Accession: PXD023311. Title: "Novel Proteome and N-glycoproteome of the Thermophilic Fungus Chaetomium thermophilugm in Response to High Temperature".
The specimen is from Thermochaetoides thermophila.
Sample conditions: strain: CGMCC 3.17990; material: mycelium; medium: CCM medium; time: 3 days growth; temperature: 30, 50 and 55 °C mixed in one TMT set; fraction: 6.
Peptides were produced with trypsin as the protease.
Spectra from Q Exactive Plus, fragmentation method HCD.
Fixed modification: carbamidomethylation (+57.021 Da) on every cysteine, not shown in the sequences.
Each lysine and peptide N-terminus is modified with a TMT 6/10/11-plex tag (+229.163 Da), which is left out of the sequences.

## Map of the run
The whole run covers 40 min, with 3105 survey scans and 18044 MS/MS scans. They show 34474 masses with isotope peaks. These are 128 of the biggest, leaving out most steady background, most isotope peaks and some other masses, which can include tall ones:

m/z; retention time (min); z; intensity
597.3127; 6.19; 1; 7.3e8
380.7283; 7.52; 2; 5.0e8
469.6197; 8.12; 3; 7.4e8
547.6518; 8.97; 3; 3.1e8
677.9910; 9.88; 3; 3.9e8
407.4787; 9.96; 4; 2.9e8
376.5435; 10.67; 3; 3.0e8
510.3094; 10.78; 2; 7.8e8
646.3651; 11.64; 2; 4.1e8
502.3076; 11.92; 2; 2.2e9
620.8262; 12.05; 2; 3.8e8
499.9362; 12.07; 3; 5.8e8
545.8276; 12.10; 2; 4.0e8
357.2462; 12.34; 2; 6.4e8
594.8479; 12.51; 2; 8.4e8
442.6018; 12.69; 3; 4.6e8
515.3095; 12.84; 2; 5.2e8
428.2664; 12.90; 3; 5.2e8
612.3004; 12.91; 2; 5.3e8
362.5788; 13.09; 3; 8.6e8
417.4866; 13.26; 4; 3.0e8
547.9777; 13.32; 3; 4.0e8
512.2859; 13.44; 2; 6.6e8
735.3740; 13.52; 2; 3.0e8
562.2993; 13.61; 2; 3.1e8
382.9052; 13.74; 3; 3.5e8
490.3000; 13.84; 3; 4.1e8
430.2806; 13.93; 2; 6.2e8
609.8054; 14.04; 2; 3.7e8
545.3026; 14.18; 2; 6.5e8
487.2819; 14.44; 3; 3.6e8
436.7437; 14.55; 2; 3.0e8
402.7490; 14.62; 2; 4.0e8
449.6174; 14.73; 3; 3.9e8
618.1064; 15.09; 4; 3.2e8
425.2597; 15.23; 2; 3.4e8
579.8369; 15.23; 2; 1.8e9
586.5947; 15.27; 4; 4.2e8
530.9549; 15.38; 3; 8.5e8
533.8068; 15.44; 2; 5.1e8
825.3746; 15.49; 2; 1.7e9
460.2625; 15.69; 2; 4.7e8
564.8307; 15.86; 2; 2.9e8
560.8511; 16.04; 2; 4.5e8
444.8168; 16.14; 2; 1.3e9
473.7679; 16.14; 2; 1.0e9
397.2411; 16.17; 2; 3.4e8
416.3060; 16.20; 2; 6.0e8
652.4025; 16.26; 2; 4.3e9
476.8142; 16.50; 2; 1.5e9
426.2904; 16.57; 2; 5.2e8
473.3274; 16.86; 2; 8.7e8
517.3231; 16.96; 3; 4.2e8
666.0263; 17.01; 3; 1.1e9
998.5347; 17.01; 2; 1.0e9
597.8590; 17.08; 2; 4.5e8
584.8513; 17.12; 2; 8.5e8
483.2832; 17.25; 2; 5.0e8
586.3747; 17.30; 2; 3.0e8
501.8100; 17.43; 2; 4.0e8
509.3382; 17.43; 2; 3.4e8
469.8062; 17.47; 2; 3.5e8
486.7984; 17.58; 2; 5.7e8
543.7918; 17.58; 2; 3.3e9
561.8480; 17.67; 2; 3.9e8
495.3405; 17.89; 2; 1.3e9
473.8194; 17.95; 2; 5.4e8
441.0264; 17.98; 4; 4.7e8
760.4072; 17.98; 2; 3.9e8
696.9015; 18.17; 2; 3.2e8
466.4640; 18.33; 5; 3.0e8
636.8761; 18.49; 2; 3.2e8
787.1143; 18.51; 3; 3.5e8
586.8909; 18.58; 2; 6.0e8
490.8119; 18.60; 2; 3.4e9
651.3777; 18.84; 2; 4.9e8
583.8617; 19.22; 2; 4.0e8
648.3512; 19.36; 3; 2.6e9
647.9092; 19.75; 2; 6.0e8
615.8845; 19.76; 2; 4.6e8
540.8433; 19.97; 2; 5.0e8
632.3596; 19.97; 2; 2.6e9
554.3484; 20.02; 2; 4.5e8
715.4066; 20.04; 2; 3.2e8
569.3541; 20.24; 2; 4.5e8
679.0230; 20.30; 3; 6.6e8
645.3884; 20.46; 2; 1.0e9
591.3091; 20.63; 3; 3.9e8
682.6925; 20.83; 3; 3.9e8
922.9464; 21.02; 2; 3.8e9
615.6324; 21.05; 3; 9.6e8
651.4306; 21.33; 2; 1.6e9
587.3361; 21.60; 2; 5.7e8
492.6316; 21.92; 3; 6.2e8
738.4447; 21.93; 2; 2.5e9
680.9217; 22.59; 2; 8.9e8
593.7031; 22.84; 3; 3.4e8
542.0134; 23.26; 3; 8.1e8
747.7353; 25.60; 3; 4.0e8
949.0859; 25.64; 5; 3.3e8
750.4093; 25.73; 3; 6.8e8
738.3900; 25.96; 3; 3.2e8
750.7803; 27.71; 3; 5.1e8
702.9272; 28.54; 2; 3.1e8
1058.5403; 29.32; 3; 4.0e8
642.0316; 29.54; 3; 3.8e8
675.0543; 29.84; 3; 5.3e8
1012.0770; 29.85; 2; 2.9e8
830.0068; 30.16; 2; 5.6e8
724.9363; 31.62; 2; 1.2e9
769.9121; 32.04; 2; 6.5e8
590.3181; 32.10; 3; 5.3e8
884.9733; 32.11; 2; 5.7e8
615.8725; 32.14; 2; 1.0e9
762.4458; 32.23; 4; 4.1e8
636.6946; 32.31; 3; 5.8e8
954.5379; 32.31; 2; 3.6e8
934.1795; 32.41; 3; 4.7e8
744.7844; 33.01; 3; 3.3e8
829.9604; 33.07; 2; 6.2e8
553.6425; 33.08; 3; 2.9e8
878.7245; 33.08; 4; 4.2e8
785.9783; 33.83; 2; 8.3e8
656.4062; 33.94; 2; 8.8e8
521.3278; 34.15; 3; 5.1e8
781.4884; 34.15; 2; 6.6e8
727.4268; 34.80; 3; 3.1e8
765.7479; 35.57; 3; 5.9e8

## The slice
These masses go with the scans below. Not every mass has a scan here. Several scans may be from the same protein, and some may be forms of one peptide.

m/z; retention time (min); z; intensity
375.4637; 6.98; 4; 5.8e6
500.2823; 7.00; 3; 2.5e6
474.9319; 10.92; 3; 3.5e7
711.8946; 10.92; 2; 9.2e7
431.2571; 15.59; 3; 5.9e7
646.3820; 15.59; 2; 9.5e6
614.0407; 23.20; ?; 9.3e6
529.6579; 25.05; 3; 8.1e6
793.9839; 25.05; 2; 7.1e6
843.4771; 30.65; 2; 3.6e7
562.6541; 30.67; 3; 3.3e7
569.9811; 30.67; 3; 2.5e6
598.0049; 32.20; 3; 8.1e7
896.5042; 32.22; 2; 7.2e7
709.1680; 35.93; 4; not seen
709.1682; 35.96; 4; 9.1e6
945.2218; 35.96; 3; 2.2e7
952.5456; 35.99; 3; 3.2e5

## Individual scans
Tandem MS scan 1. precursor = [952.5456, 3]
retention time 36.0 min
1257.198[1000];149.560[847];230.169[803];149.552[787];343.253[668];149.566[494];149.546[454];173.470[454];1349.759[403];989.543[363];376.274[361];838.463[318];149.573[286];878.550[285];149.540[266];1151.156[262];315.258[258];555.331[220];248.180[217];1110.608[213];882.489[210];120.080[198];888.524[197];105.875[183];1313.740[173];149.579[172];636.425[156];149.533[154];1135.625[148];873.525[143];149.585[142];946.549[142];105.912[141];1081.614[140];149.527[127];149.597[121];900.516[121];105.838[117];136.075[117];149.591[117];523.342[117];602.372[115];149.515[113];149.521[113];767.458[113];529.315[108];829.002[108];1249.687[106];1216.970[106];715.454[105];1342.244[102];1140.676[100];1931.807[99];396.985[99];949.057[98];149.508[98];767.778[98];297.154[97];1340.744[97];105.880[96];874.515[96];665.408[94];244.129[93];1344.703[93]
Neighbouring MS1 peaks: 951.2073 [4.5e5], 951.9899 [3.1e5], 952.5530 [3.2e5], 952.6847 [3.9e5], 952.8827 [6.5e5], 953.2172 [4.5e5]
Plausible peptides: {"LPDEKLPFLLESDIELFK with a sodium ion in place of a proton (+21.982 Da); the site is not settled": 0.40, "none of these": 0.60}
From: Dipeptidyl peptidase 3 (CTHT_0009590, G0S0D1, Chaetomium thermophilum), if the peptide is right
Fragment assignments:
ion	m/z
imm(F)	120.080
intact tag	230.169
a_1	315.258
b_1	343.253
y_1	376.274
y_2	523.342
b_3	555.331
y_3	636.425
y_15^3	767.778
y_17^3	838.463
y_5	878.550
b_11^2	888.524
parent-18^3	946.549
b_13^2	989.543
b_15^2	1110.608
y_15^2	1151.156
y_17^2	1257.198

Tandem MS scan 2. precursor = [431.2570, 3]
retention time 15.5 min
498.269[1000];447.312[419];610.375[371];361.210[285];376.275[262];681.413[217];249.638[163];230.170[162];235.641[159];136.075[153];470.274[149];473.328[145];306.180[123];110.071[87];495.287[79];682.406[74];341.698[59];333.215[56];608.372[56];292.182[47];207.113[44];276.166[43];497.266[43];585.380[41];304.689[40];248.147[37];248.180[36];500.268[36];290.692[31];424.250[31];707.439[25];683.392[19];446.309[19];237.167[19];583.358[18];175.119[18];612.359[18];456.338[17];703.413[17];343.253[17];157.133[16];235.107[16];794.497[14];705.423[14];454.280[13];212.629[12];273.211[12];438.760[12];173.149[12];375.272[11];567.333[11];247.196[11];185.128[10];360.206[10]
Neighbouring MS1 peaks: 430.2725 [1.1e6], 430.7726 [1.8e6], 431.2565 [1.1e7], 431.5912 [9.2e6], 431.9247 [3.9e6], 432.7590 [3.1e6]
Plausible peptides: {"MHLAYAK": 0.99}
From: Dipeptidyl peptidase 3 (CTHT_0009590, G0S0D1, Chaetomium thermophilum)
Fragment assignments:
ion	m/z
imm(H)	110.071
imm(Y)	136.075
internal LA-28	157.133
internal LA	185.128
internal AY-28	207.113
intact tag	230.170
internal AY	235.107
b_2^2	249.638
b_3^2	306.180
a_1	333.215
b_4^2	341.698
b_1	361.210
y_1	376.275
y_2	447.312
a_2	470.274
b_2	498.269
a_3	583.358
y_3	610.375
y_4	681.413
y_5	794.497

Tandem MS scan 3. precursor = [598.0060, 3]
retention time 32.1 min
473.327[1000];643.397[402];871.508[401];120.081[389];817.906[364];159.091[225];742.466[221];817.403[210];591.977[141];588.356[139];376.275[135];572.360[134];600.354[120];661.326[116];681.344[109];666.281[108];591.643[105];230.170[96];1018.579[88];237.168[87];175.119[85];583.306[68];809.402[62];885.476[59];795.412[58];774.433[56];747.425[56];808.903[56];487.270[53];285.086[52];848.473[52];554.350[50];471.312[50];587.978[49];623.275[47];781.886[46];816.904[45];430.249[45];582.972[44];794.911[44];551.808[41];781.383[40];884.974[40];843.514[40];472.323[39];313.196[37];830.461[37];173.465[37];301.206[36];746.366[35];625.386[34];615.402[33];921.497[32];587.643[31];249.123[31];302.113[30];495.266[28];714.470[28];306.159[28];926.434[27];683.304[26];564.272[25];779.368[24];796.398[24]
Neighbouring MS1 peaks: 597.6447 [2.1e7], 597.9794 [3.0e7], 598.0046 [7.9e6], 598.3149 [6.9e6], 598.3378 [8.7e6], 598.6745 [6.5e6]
Plausible peptides: {"AGLTAVEFWDPK": 0.99}
From: Dipeptidyl peptidase 3 (CTHT_0009590, G0S0D1, Chaetomium thermophilum)
Fragment assignments:
ion	m/z
imm(F)	120.081
imm(W)	159.091
intact tag	230.170
y_2^2	237.168
b_1	301.206
internal WD	302.113
y_1	376.275
b_3	471.312
y_2	473.327
b_4-18	554.350
b_4	572.360
y_3	588.356
a_5	615.402
b_5-18	625.386
b_5	643.397
a_6	714.470
b_6	742.466
y_4	774.433
a_7	843.514
b_7	871.508
y_5	921.497
b_8	1018.579

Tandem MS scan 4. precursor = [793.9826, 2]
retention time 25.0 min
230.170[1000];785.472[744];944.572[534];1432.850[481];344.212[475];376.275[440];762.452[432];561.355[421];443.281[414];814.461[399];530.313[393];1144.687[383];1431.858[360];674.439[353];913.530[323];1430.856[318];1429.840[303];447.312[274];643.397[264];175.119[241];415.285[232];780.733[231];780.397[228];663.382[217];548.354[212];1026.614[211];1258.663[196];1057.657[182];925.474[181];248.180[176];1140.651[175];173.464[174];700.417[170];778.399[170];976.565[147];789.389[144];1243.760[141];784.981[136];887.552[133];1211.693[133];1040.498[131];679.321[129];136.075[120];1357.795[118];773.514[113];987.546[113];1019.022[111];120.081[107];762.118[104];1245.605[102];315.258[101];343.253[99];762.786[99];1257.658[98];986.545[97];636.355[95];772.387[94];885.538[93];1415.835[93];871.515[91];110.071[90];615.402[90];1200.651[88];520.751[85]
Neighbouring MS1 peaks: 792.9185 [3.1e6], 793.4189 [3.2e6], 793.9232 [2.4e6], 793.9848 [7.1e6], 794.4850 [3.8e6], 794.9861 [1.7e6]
Plausible peptides: {"NVSLGNVLNAK": 0.99}
From: Dipeptidyl peptidase 3 (CTHT_0009590, G0S0D1, Chaetomium thermophilum)
Fragment assignments:
ion	m/z
intact tag	230.170
b_1	344.212
y_1	376.275
a_2	415.285
b_2	443.281
y_2	447.312
b_3	530.313
y_3	561.355
a_4	615.402
b_4	643.397
y_4	674.439
b_5	700.417
y_5	773.514
parent-18^2	784.981
parent-17^2	785.472
b_6	814.461
a_7	885.538
y_6	887.552
b_7	913.530
y_7	944.572
b_8	1026.614
y_8	1057.657
b_9	1140.651
y_9	1144.687
b_10	1211.693
y_10	1243.760

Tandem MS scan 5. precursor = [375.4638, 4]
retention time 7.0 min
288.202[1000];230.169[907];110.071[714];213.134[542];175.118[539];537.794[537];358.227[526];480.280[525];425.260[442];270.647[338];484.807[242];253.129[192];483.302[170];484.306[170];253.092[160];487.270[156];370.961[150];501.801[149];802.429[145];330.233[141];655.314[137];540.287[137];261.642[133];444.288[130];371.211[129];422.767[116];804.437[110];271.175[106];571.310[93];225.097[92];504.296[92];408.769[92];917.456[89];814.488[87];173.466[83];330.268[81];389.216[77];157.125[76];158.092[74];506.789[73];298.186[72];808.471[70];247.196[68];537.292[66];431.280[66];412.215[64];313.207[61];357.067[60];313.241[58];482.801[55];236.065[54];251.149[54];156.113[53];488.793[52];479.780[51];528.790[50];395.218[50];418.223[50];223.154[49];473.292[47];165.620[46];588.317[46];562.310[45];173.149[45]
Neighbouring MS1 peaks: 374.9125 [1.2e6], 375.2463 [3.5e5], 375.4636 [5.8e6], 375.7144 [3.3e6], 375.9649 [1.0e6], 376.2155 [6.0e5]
Plausible peptides: {"QEKDDHLR": 0.99}
From: NFACT RNA-binding domain-containing protein (CTHT_0002520, G0RZC9, Chaetomium thermophilum)
Fragment assignments:
ion	m/z
imm(H)	110.071
y_1-17	158.092
y_1	175.118
y_3^2	213.134
internal HL-28	223.154
internal DH-28	225.097
intact tag	230.169
internal HL	251.149
internal DH	253.092
y_4-18^2	261.642
y_4^2	270.647
y_2-17	271.175
y_2	288.202
a_1	330.233
b_1	358.227
parent-18^4	370.961
parent-17^4	371.211
b_3^2	422.767
y_3	425.260
internal KD	473.292
b_4^2	480.280
b_2	487.270
y_6^2	506.789
b_5-18^2	528.790
b_5^2	537.794
y_4	540.287
y_7-18^2	562.310
y_7^2	571.310
internal KDD	588.317
y_5	655.314

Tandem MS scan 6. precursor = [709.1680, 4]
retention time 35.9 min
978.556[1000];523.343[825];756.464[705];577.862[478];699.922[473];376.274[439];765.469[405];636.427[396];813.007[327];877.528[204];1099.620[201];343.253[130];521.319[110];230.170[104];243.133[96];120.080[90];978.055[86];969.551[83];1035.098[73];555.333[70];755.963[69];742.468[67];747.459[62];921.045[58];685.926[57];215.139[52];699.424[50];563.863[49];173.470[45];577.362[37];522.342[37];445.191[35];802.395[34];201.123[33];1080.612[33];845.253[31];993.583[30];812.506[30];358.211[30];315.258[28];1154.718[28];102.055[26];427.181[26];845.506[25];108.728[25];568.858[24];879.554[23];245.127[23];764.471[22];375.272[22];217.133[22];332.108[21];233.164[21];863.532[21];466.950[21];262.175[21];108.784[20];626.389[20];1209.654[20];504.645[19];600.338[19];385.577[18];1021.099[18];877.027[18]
Plausible peptides: {"LPDEKLPFLLESDIELFK": 0.99}
From: Dipeptidyl peptidase 3 (CTHT_0009590, G0S0D1, Chaetomium thermophilum)
Fragment assignments:
ion	m/z
imm(E)	102.055
imm(F)	120.080
internal LE-28	215.139
internal PF-28	217.133
intact tag	230.170
internal LE	243.133
internal PF	245.127
y_2^2	262.175
a_1	315.258
internal ESD	332.108
b_1	343.253
internal LPF	358.211
y_1	376.274
internal LESD	445.191
b_5^2	521.319
y_2	523.343
b_3	555.333
b_6-18^2	568.858
b_6^2	577.862
internal PFLLE	600.338
b_7^2	626.389
y_3	636.427
b_8^2	699.922
y_4-18	747.459
b_9^2	756.464
y_4	765.469
b_10^2	813.007
b_11^2	877.528
b_12^2	921.045
b_13-18^2	969.551
b_13^2	978.556
y_6	993.583
b_14^2	1035.098
y_7	1080.612
b_15^2	1099.620
b_6	1154.718
y_8	1209.654

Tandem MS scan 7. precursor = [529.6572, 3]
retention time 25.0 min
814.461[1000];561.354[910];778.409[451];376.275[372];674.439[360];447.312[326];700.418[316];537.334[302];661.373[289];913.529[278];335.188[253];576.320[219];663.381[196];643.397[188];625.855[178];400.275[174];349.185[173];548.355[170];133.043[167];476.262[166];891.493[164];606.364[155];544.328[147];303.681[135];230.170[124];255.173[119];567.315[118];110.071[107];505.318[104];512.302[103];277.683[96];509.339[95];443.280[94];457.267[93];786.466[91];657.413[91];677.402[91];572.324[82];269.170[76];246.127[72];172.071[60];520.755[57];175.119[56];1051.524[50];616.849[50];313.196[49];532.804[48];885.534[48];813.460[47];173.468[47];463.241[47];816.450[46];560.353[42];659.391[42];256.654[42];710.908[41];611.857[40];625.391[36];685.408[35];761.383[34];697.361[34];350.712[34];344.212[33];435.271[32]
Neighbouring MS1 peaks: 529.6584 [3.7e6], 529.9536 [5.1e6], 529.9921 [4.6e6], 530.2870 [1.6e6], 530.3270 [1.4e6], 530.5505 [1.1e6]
Same neutral mass as scan 4, in a different charge state and at about the same time. Shared peaks include scan 4's b_4, b_5, b_6, b_7, y_1, y_2, y_3 and y_4.
Plausible peptides: {"NVSLGNVLNAK": 0.99}
From: Dipeptidyl peptidase 3 (CTHT_0009590, G0S0D1, Chaetomium thermophilum)
Fragment assignments:
ion	m/z
internal GN	172.071
intact tag	230.170
b_1	344.212
y_1	376.275
b_2	443.280
y_2	447.312
b_3-18	512.302
y_3-17	544.328
y_3	561.354
b_4-18	625.391
b_4	643.397
y_4-17	657.413
y_4	674.439
b_5	700.418
a_6	786.466
b_6	814.461
a_7	885.534
b_7	913.529

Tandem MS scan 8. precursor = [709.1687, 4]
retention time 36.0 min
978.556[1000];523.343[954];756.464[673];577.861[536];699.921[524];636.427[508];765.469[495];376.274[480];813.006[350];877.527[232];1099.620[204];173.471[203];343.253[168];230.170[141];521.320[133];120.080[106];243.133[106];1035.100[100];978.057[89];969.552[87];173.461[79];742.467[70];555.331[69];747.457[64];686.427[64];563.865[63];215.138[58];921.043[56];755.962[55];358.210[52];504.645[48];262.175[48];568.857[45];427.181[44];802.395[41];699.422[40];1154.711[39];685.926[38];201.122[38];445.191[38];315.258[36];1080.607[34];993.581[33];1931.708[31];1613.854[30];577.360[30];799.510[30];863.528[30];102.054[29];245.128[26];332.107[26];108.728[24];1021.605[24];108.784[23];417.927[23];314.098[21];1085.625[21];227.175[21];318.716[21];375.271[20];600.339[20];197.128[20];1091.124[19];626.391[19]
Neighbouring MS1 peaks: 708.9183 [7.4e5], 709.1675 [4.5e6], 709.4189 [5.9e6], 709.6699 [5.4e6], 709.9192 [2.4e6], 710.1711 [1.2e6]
The same precursor as scan 6 and at about the same time. Shared peaks include scan 6's b_15^2, y_1, y_2, y_2^2, y_3, y_4, y_6 and y_7.
Plausible peptides: {"LPDEKLPFLLESDIELFK": 0.99}
From: Dipeptidyl peptidase 3 (CTHT_0009590, G0S0D1, Chaetomium thermophilum)
Fragment assignments:
ion	m/z
imm(E)	102.054
imm(F)	120.080
internal LE-28	215.138
internal LL	227.175
intact tag	230.170
internal LE	243.133
internal PF	245.128
y_2^2	262.175
internal ESD-18	314.098
a_1	315.258
y_3^2	318.716
internal ESD	332.107
b_1	343.253
internal LPF	358.210
y_1	376.274
internal LESD	445.191
b_5^2	521.320
y_2	523.343
b_3	555.331
b_6-18^2	568.857
b_6^2	577.861
internal PFLLE	600.339
b_7^2	626.391
y_3	636.427
b_8^2	699.921
y_4-18	747.457
b_9^2	756.464
y_4	765.469
b_10^2	813.006
b_11^2	877.527
b_12^2	921.043
b_13-18^2	969.552
b_13^2	978.556
y_6	993.581
b_14^2	1035.100
y_7	1080.607
b_15^2	1099.620
b_6	1154.711

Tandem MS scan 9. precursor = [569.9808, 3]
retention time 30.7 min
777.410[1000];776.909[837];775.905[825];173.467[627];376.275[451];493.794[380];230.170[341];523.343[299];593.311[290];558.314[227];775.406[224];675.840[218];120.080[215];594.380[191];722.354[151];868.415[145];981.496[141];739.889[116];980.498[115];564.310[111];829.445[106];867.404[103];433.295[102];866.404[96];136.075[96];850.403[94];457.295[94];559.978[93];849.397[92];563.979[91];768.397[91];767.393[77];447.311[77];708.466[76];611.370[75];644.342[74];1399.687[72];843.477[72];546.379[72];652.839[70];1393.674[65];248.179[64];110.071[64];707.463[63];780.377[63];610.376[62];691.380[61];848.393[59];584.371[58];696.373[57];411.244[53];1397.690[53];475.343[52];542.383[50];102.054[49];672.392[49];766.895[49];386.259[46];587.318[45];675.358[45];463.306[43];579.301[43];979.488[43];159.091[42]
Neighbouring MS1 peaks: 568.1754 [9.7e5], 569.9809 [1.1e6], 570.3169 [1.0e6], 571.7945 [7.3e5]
Plausible peptides: not identified

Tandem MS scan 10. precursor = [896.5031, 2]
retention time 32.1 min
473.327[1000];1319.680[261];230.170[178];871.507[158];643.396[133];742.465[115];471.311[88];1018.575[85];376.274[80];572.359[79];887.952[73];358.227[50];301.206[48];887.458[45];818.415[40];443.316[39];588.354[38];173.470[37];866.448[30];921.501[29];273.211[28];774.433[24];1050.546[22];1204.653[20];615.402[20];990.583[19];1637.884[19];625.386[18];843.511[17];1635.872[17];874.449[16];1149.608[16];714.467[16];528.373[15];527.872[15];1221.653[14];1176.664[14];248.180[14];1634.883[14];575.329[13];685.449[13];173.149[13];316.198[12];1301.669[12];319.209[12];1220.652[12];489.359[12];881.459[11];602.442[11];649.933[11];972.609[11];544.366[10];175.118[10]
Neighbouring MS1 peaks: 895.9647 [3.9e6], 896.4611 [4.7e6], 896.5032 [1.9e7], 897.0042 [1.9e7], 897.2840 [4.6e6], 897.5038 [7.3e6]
The same neutral mass as scan 3, at another charge and at about the same time. Shared peaks include that scan's b_6, b_7, b_8, y_1, y_2, y_3, y_4 and y_5.
Plausible peptides: {"AGLTAVEFWDPK": 0.99}
From: Dipeptidyl peptidase 3 (CTHT_0009590, G0S0D1, Chaetomium thermophilum)
Fragment assignments:
ion	m/z
intact tag	230.170
a_1	273.211
b_1	301.206
b_2	358.227
y_1	376.274
a_3	443.316
b_3	471.311
y_2	473.327
a_4	544.366
b_4	572.359
y_3	588.354
a_5	615.402
b_5-18	625.386
b_5	643.396
a_6	714.467
b_6	742.465
y_4	774.433
a_7	843.511
b_7	871.507
y_5	921.501
a_8	990.583
b_8	1018.575
y_6	1050.546
y_7	1149.608
a_9	1176.664
b_9	1204.653
y_8	1220.652
y_8 13C	1221.653
b_10-18	1301.669
b_10	1319.680

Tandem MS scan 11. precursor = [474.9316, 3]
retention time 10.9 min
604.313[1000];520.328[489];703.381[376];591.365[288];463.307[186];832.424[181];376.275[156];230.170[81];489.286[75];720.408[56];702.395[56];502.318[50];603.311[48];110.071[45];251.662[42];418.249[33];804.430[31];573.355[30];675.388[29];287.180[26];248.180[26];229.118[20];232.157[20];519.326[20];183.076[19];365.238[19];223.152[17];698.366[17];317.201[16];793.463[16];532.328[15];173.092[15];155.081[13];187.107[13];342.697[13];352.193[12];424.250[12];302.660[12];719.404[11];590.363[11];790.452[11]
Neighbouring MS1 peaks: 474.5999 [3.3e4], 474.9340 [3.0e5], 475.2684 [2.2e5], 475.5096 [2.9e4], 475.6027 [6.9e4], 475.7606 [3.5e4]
Plausible peptides: {"STADVEAGSK": 0.99}
From: Dipeptidyl peptidase 3 (CTHT_0009590, G0S0D1, Chaetomium thermophilum)
Fragment assignments:
ion	m/z
internal TA-18	155.081
internal TA	173.092
y_2-18^2	223.152
internal VE	229.118
intact tag	230.170
y_2^2	232.157
y_3-18^2	251.662
y_4-18^2	287.180
b_1	317.201
y_5-17^2	352.193
y_1	376.275
b_2	418.249
y_2	463.307
b_3	489.286
y_3-18	502.318
y_3	520.328
y_4-18	573.355
y_4	591.365
b_4	604.313
a_5	675.388
y_5-18	702.395
b_5	703.381
y_5	720.408
a_6	804.430
b_6	832.424

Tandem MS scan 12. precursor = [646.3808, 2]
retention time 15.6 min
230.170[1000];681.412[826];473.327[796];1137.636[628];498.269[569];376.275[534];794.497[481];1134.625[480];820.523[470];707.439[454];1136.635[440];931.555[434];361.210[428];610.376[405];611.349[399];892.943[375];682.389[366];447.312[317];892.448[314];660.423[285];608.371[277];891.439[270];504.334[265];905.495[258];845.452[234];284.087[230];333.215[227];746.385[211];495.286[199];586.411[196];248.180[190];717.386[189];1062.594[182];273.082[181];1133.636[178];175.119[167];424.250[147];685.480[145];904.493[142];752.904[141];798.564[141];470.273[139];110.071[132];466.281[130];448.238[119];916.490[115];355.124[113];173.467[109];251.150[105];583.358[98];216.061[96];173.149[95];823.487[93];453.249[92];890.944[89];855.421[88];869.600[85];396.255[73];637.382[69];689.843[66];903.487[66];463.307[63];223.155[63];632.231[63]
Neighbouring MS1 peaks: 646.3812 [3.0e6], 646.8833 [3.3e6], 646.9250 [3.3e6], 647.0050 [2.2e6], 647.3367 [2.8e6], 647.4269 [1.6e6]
Same neutral mass as scan 2, in a different charge state and at about the same time. Shared peaks include scan 2's b_1, b_2, y_1, y_2, y_3, y_4 and y_5.
Plausible peptides: {"MHLAYAK": 0.99}
From: Dipeptidyl peptidase 3 (CTHT_0009590, G0S0D1, Chaetomium thermophilum)
Fragment assignments:
ion	m/z
imm(H)	110.071
intact tag	230.170
a_1	333.215
b_1	361.210
y_1	376.275
y_2	447.312
y_6^2	466.281
a_2	470.273
b_2	498.269
a_3	583.358
y_3	610.376
b_3	611.349
parent-18^2	637.382
y_4	681.412
b_4	682.389
y_5	794.497
b_5	845.452
b_6	916.490
y_6	931.555
Looks chimeric with: GHALVIPK [z=2] - b_2 424.250, y_2 473.327, b_3 495.286, y_3 586.411, b_4 608.371, y_4 685.480, b_5 707.439, y_5 798.564, b_6 820.523, y_6 869.600

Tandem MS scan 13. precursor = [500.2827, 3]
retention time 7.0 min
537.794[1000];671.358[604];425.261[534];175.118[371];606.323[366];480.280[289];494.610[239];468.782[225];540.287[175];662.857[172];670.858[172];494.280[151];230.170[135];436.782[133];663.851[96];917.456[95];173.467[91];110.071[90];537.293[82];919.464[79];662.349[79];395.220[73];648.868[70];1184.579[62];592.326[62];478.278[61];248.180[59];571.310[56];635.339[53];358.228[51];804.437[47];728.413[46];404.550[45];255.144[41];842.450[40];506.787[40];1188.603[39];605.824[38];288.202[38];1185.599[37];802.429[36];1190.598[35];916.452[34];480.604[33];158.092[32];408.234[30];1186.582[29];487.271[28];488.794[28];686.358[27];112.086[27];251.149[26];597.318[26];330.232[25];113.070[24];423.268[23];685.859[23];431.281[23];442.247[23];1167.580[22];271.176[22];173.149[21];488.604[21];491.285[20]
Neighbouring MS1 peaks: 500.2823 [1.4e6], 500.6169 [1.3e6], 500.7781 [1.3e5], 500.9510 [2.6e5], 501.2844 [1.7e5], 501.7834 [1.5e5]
The same neutral mass as scan 5, in a different charge state and at about the same time. Recurring here: scan 5's b_4^2, b_5^2, y_1, y_2, y_3, y_4, y_6^2 and y_7^2.
Plausible peptides: {"QEKDDHLR": 0.99}
From: NFACT RNA-binding domain-containing protein (CTHT_0002520, G0RZC9, Chaetomium thermophilum)
Fragment assignments:
ion	m/z
imm(H)	110.071
imm(R-17)	112.086
y_1-17	158.092
y_1	175.118
intact tag	230.170
internal HL	251.149
y_2-17	271.176
y_2	288.202
a_1	330.232
b_1	358.228
y_3-17	408.234
y_3	425.261
b_4^2	480.280
b_2	487.271
parent-18^3	494.280
parent-17^3	494.610
y_6^2	506.787
b_5^2	537.794
y_4	540.287
y_7^2	571.310
b_6-18^2	597.318
b_6^2	606.323

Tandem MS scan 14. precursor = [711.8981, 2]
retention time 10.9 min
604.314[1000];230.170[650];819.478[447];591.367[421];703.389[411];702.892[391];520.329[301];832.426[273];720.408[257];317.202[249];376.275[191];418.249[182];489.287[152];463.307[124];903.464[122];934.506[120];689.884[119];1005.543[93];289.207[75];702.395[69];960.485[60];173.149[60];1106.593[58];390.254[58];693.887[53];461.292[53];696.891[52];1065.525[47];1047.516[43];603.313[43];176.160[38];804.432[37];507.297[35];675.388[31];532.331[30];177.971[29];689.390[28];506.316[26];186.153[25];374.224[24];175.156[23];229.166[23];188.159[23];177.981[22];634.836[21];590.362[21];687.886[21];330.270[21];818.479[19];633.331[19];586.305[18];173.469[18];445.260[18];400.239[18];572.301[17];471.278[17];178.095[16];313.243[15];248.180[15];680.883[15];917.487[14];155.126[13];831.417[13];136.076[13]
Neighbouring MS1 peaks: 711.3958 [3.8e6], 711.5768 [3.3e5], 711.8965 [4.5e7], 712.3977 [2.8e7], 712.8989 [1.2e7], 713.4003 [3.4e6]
The same neutral mass as scan 11, in a different charge state and at about the same time. Recurring here: scan 11's b_4, b_5, b_6, y_1, y_2, y_3, y_4 and y_5.
Plausible peptides: {"STADVEAGSK": 0.90}
From: Dipeptidyl peptidase 3 (CTHT_0009590, G0S0D1, Chaetomium thermophilum)
Fragment assignments:
ion	m/z
intact tag	230.170
a_1	289.207
b_1	317.202
y_1	376.275
a_2	390.254
b_2-18	400.239
b_2	418.249
a_3	461.292
y_2	463.307
b_3-18	471.278
b_3	489.287
y_3	520.329
b_4-18	586.305
y_4	591.367
b_4	604.314
a_5	675.388
y_5-18	702.395
parent-18^2	702.892
b_5	703.389
y_5	720.408
a_6	804.432
y_6	819.478
b_6	832.426
b_7	903.464
y_7-17	917.487
y_7	934.506
b_8	960.485
y_8	1005.543
b_9	1047.516
y_9	1106.593

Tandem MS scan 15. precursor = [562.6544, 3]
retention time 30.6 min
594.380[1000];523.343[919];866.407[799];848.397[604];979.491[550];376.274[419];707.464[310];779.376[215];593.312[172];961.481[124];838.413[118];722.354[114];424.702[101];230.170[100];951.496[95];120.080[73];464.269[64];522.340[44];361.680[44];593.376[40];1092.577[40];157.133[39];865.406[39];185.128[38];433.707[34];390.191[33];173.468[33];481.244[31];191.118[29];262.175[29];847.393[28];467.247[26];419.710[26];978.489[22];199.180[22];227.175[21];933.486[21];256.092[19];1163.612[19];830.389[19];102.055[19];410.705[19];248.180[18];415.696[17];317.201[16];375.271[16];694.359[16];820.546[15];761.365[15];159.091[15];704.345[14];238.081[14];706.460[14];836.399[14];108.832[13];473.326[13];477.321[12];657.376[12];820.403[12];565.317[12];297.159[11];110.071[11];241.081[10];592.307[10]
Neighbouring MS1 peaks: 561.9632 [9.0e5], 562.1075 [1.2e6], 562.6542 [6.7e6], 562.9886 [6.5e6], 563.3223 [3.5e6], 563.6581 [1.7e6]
Plausible peptides: {"SFEEGSLLAFK": 0.99}
From: Dipeptidyl peptidase 3 (CTHT_0009590, G0S0D1, Chaetomium thermophilum)
Fragment assignments:
ion	m/z
imm(E)	102.055
imm(F)	120.080
internal LA-28	157.133
internal LA	185.128
internal LL-28	199.180
internal LL	227.175
intact tag	230.170
y_2^2	262.175
b_1	317.201
y_1	376.274
b_2	464.269
y_2	523.343
a_3	565.317
b_3	593.312
y_3	594.380
a_4	694.359
b_4-18	704.345
y_4	707.464
b_4	722.354
b_5-18	761.365
b_5	779.376
y_5	820.546
a_6	838.413
b_6-18	848.397
b_6	866.407
a_7	951.496
b_7-18	961.481
b_7	979.491
b_8	1092.577
b_9	1163.612

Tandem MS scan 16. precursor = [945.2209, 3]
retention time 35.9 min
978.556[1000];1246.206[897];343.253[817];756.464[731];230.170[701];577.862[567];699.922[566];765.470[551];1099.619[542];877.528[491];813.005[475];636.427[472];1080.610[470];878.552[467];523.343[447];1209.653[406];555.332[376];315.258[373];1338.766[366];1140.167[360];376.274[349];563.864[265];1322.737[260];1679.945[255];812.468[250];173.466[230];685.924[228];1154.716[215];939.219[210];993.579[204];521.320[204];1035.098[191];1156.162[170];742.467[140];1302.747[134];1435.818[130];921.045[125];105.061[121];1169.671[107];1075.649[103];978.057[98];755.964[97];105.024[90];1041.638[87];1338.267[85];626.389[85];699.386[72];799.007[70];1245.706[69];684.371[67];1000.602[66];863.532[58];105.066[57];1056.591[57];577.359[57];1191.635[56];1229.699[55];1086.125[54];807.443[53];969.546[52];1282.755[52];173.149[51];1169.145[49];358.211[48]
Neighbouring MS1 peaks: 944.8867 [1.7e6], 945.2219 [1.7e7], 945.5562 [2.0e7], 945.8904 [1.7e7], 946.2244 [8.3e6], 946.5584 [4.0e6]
Same neutral mass as scan 6, at another charge and at about the same time. Shared peaks include scan 6's b_15^2, y_1, y_2, y_3, y_4, y_6, y_7 and y_8.
Plausible peptides: {"LPDEKLPFLLESDIELFK": 0.99}
From: Dipeptidyl peptidase 3 (CTHT_0009590, G0S0D1, Chaetomium thermophilum)
Fragment assignments:
ion	m/z
intact tag	230.170
a_1	315.258
b_1	343.253
internal LPF	358.211
y_1	376.274
b_5^2	521.320
y_2	523.343
b_3	555.332
b_6^2	577.862
b_7^2	626.389
y_3	636.427
b_4	684.371
internal PDEK	699.386
b_8^2	699.922
b_9^2	756.464
y_4	765.470
internal PDEKL	812.468
b_10^2	813.005
b_11^2	877.528
y_5	878.552
b_12^2	921.045
parent-18^3	939.219
b_13-18^2	969.546
b_13^2	978.556
y_6	993.579
b_14^2	1035.098
b_5	1041.638
y_14^2	1075.649
y_7	1080.610
b_15^2	1099.619
y_15^2	1140.167
b_6	1154.716
b_16^2	1156.162
y_8-18	1191.635
y_8	1209.653
b_17^2	1229.699
y_17^2	1246.206
y_9	1322.737
y_10	1435.818
y_12	1679.945

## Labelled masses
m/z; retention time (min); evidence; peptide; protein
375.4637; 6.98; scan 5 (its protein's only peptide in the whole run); QEKDDHLR; NFACT RNA-binding domain-containing protein (G0RZC9) (rests on one peptide)
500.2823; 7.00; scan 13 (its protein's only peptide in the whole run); QEKDDHLR; NFACT RNA-binding domain-containing protein (G0RZC9) (rests on one peptide)
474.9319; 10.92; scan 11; STADVEAGSK; Dipeptidyl peptidase 3 (G0S0D1)
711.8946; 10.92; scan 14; STADVEAGSK; Dipeptidyl peptidase 3 (G0S0D1)
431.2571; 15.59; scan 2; MHLAYAK; Dipeptidyl peptidase 3 (G0S0D1)
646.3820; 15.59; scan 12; MHLAYAK; Dipeptidyl peptidase 3 (G0S0D1)
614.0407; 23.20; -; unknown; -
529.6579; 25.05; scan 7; NVSLGNVLNAK; Dipeptidyl peptidase 3 (G0S0D1)
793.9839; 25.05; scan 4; NVSLGNVLNAK; Dipeptidyl peptidase 3 (G0S0D1)
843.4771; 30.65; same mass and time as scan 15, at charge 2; SFEEGSLLAFK; Dipeptidyl peptidase 3 (G0S0D1)
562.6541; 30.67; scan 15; SFEEGSLLAFK; Dipeptidyl peptidase 3 (G0S0D1)
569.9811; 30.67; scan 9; unknown; -
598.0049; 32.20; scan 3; AGLTAVEFWDPK; Dipeptidyl peptidase 3 (G0S0D1)
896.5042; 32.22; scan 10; AGLTAVEFWDPK; Dipeptidyl peptidase 3 (G0S0D1)
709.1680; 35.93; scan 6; LPDEKLPFLLESDIELFK; Dipeptidyl peptidase 3 (G0S0D1)
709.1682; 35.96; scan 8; LPDEKLPFLLESDIELFK; Dipeptidyl peptidase 3 (G0S0D1)
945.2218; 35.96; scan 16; LPDEKLPFLLESDIELFK; Dipeptidyl peptidase 3 (G0S0D1)
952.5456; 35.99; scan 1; LPDEKLPFLLESDIELFK plus a sodium ion in place of a proton (+21.982 Da), site not determined (only a guess); Dipeptidyl peptidase 3 (G0S0D1), if the peptide is right

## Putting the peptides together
- Scans 2, 3, 4, 6, 7, 8, 10, 11, 12, 14, 15 and 16: 6 peptides of Dipeptidyl peptidase 3 (CTHT_0009590, G0S0D1, Chaetomium thermophilum). These scans cover residues 276-293, 405-433, 553-564 and 632-641 of its 717 residues. Scan 1 may belong here too.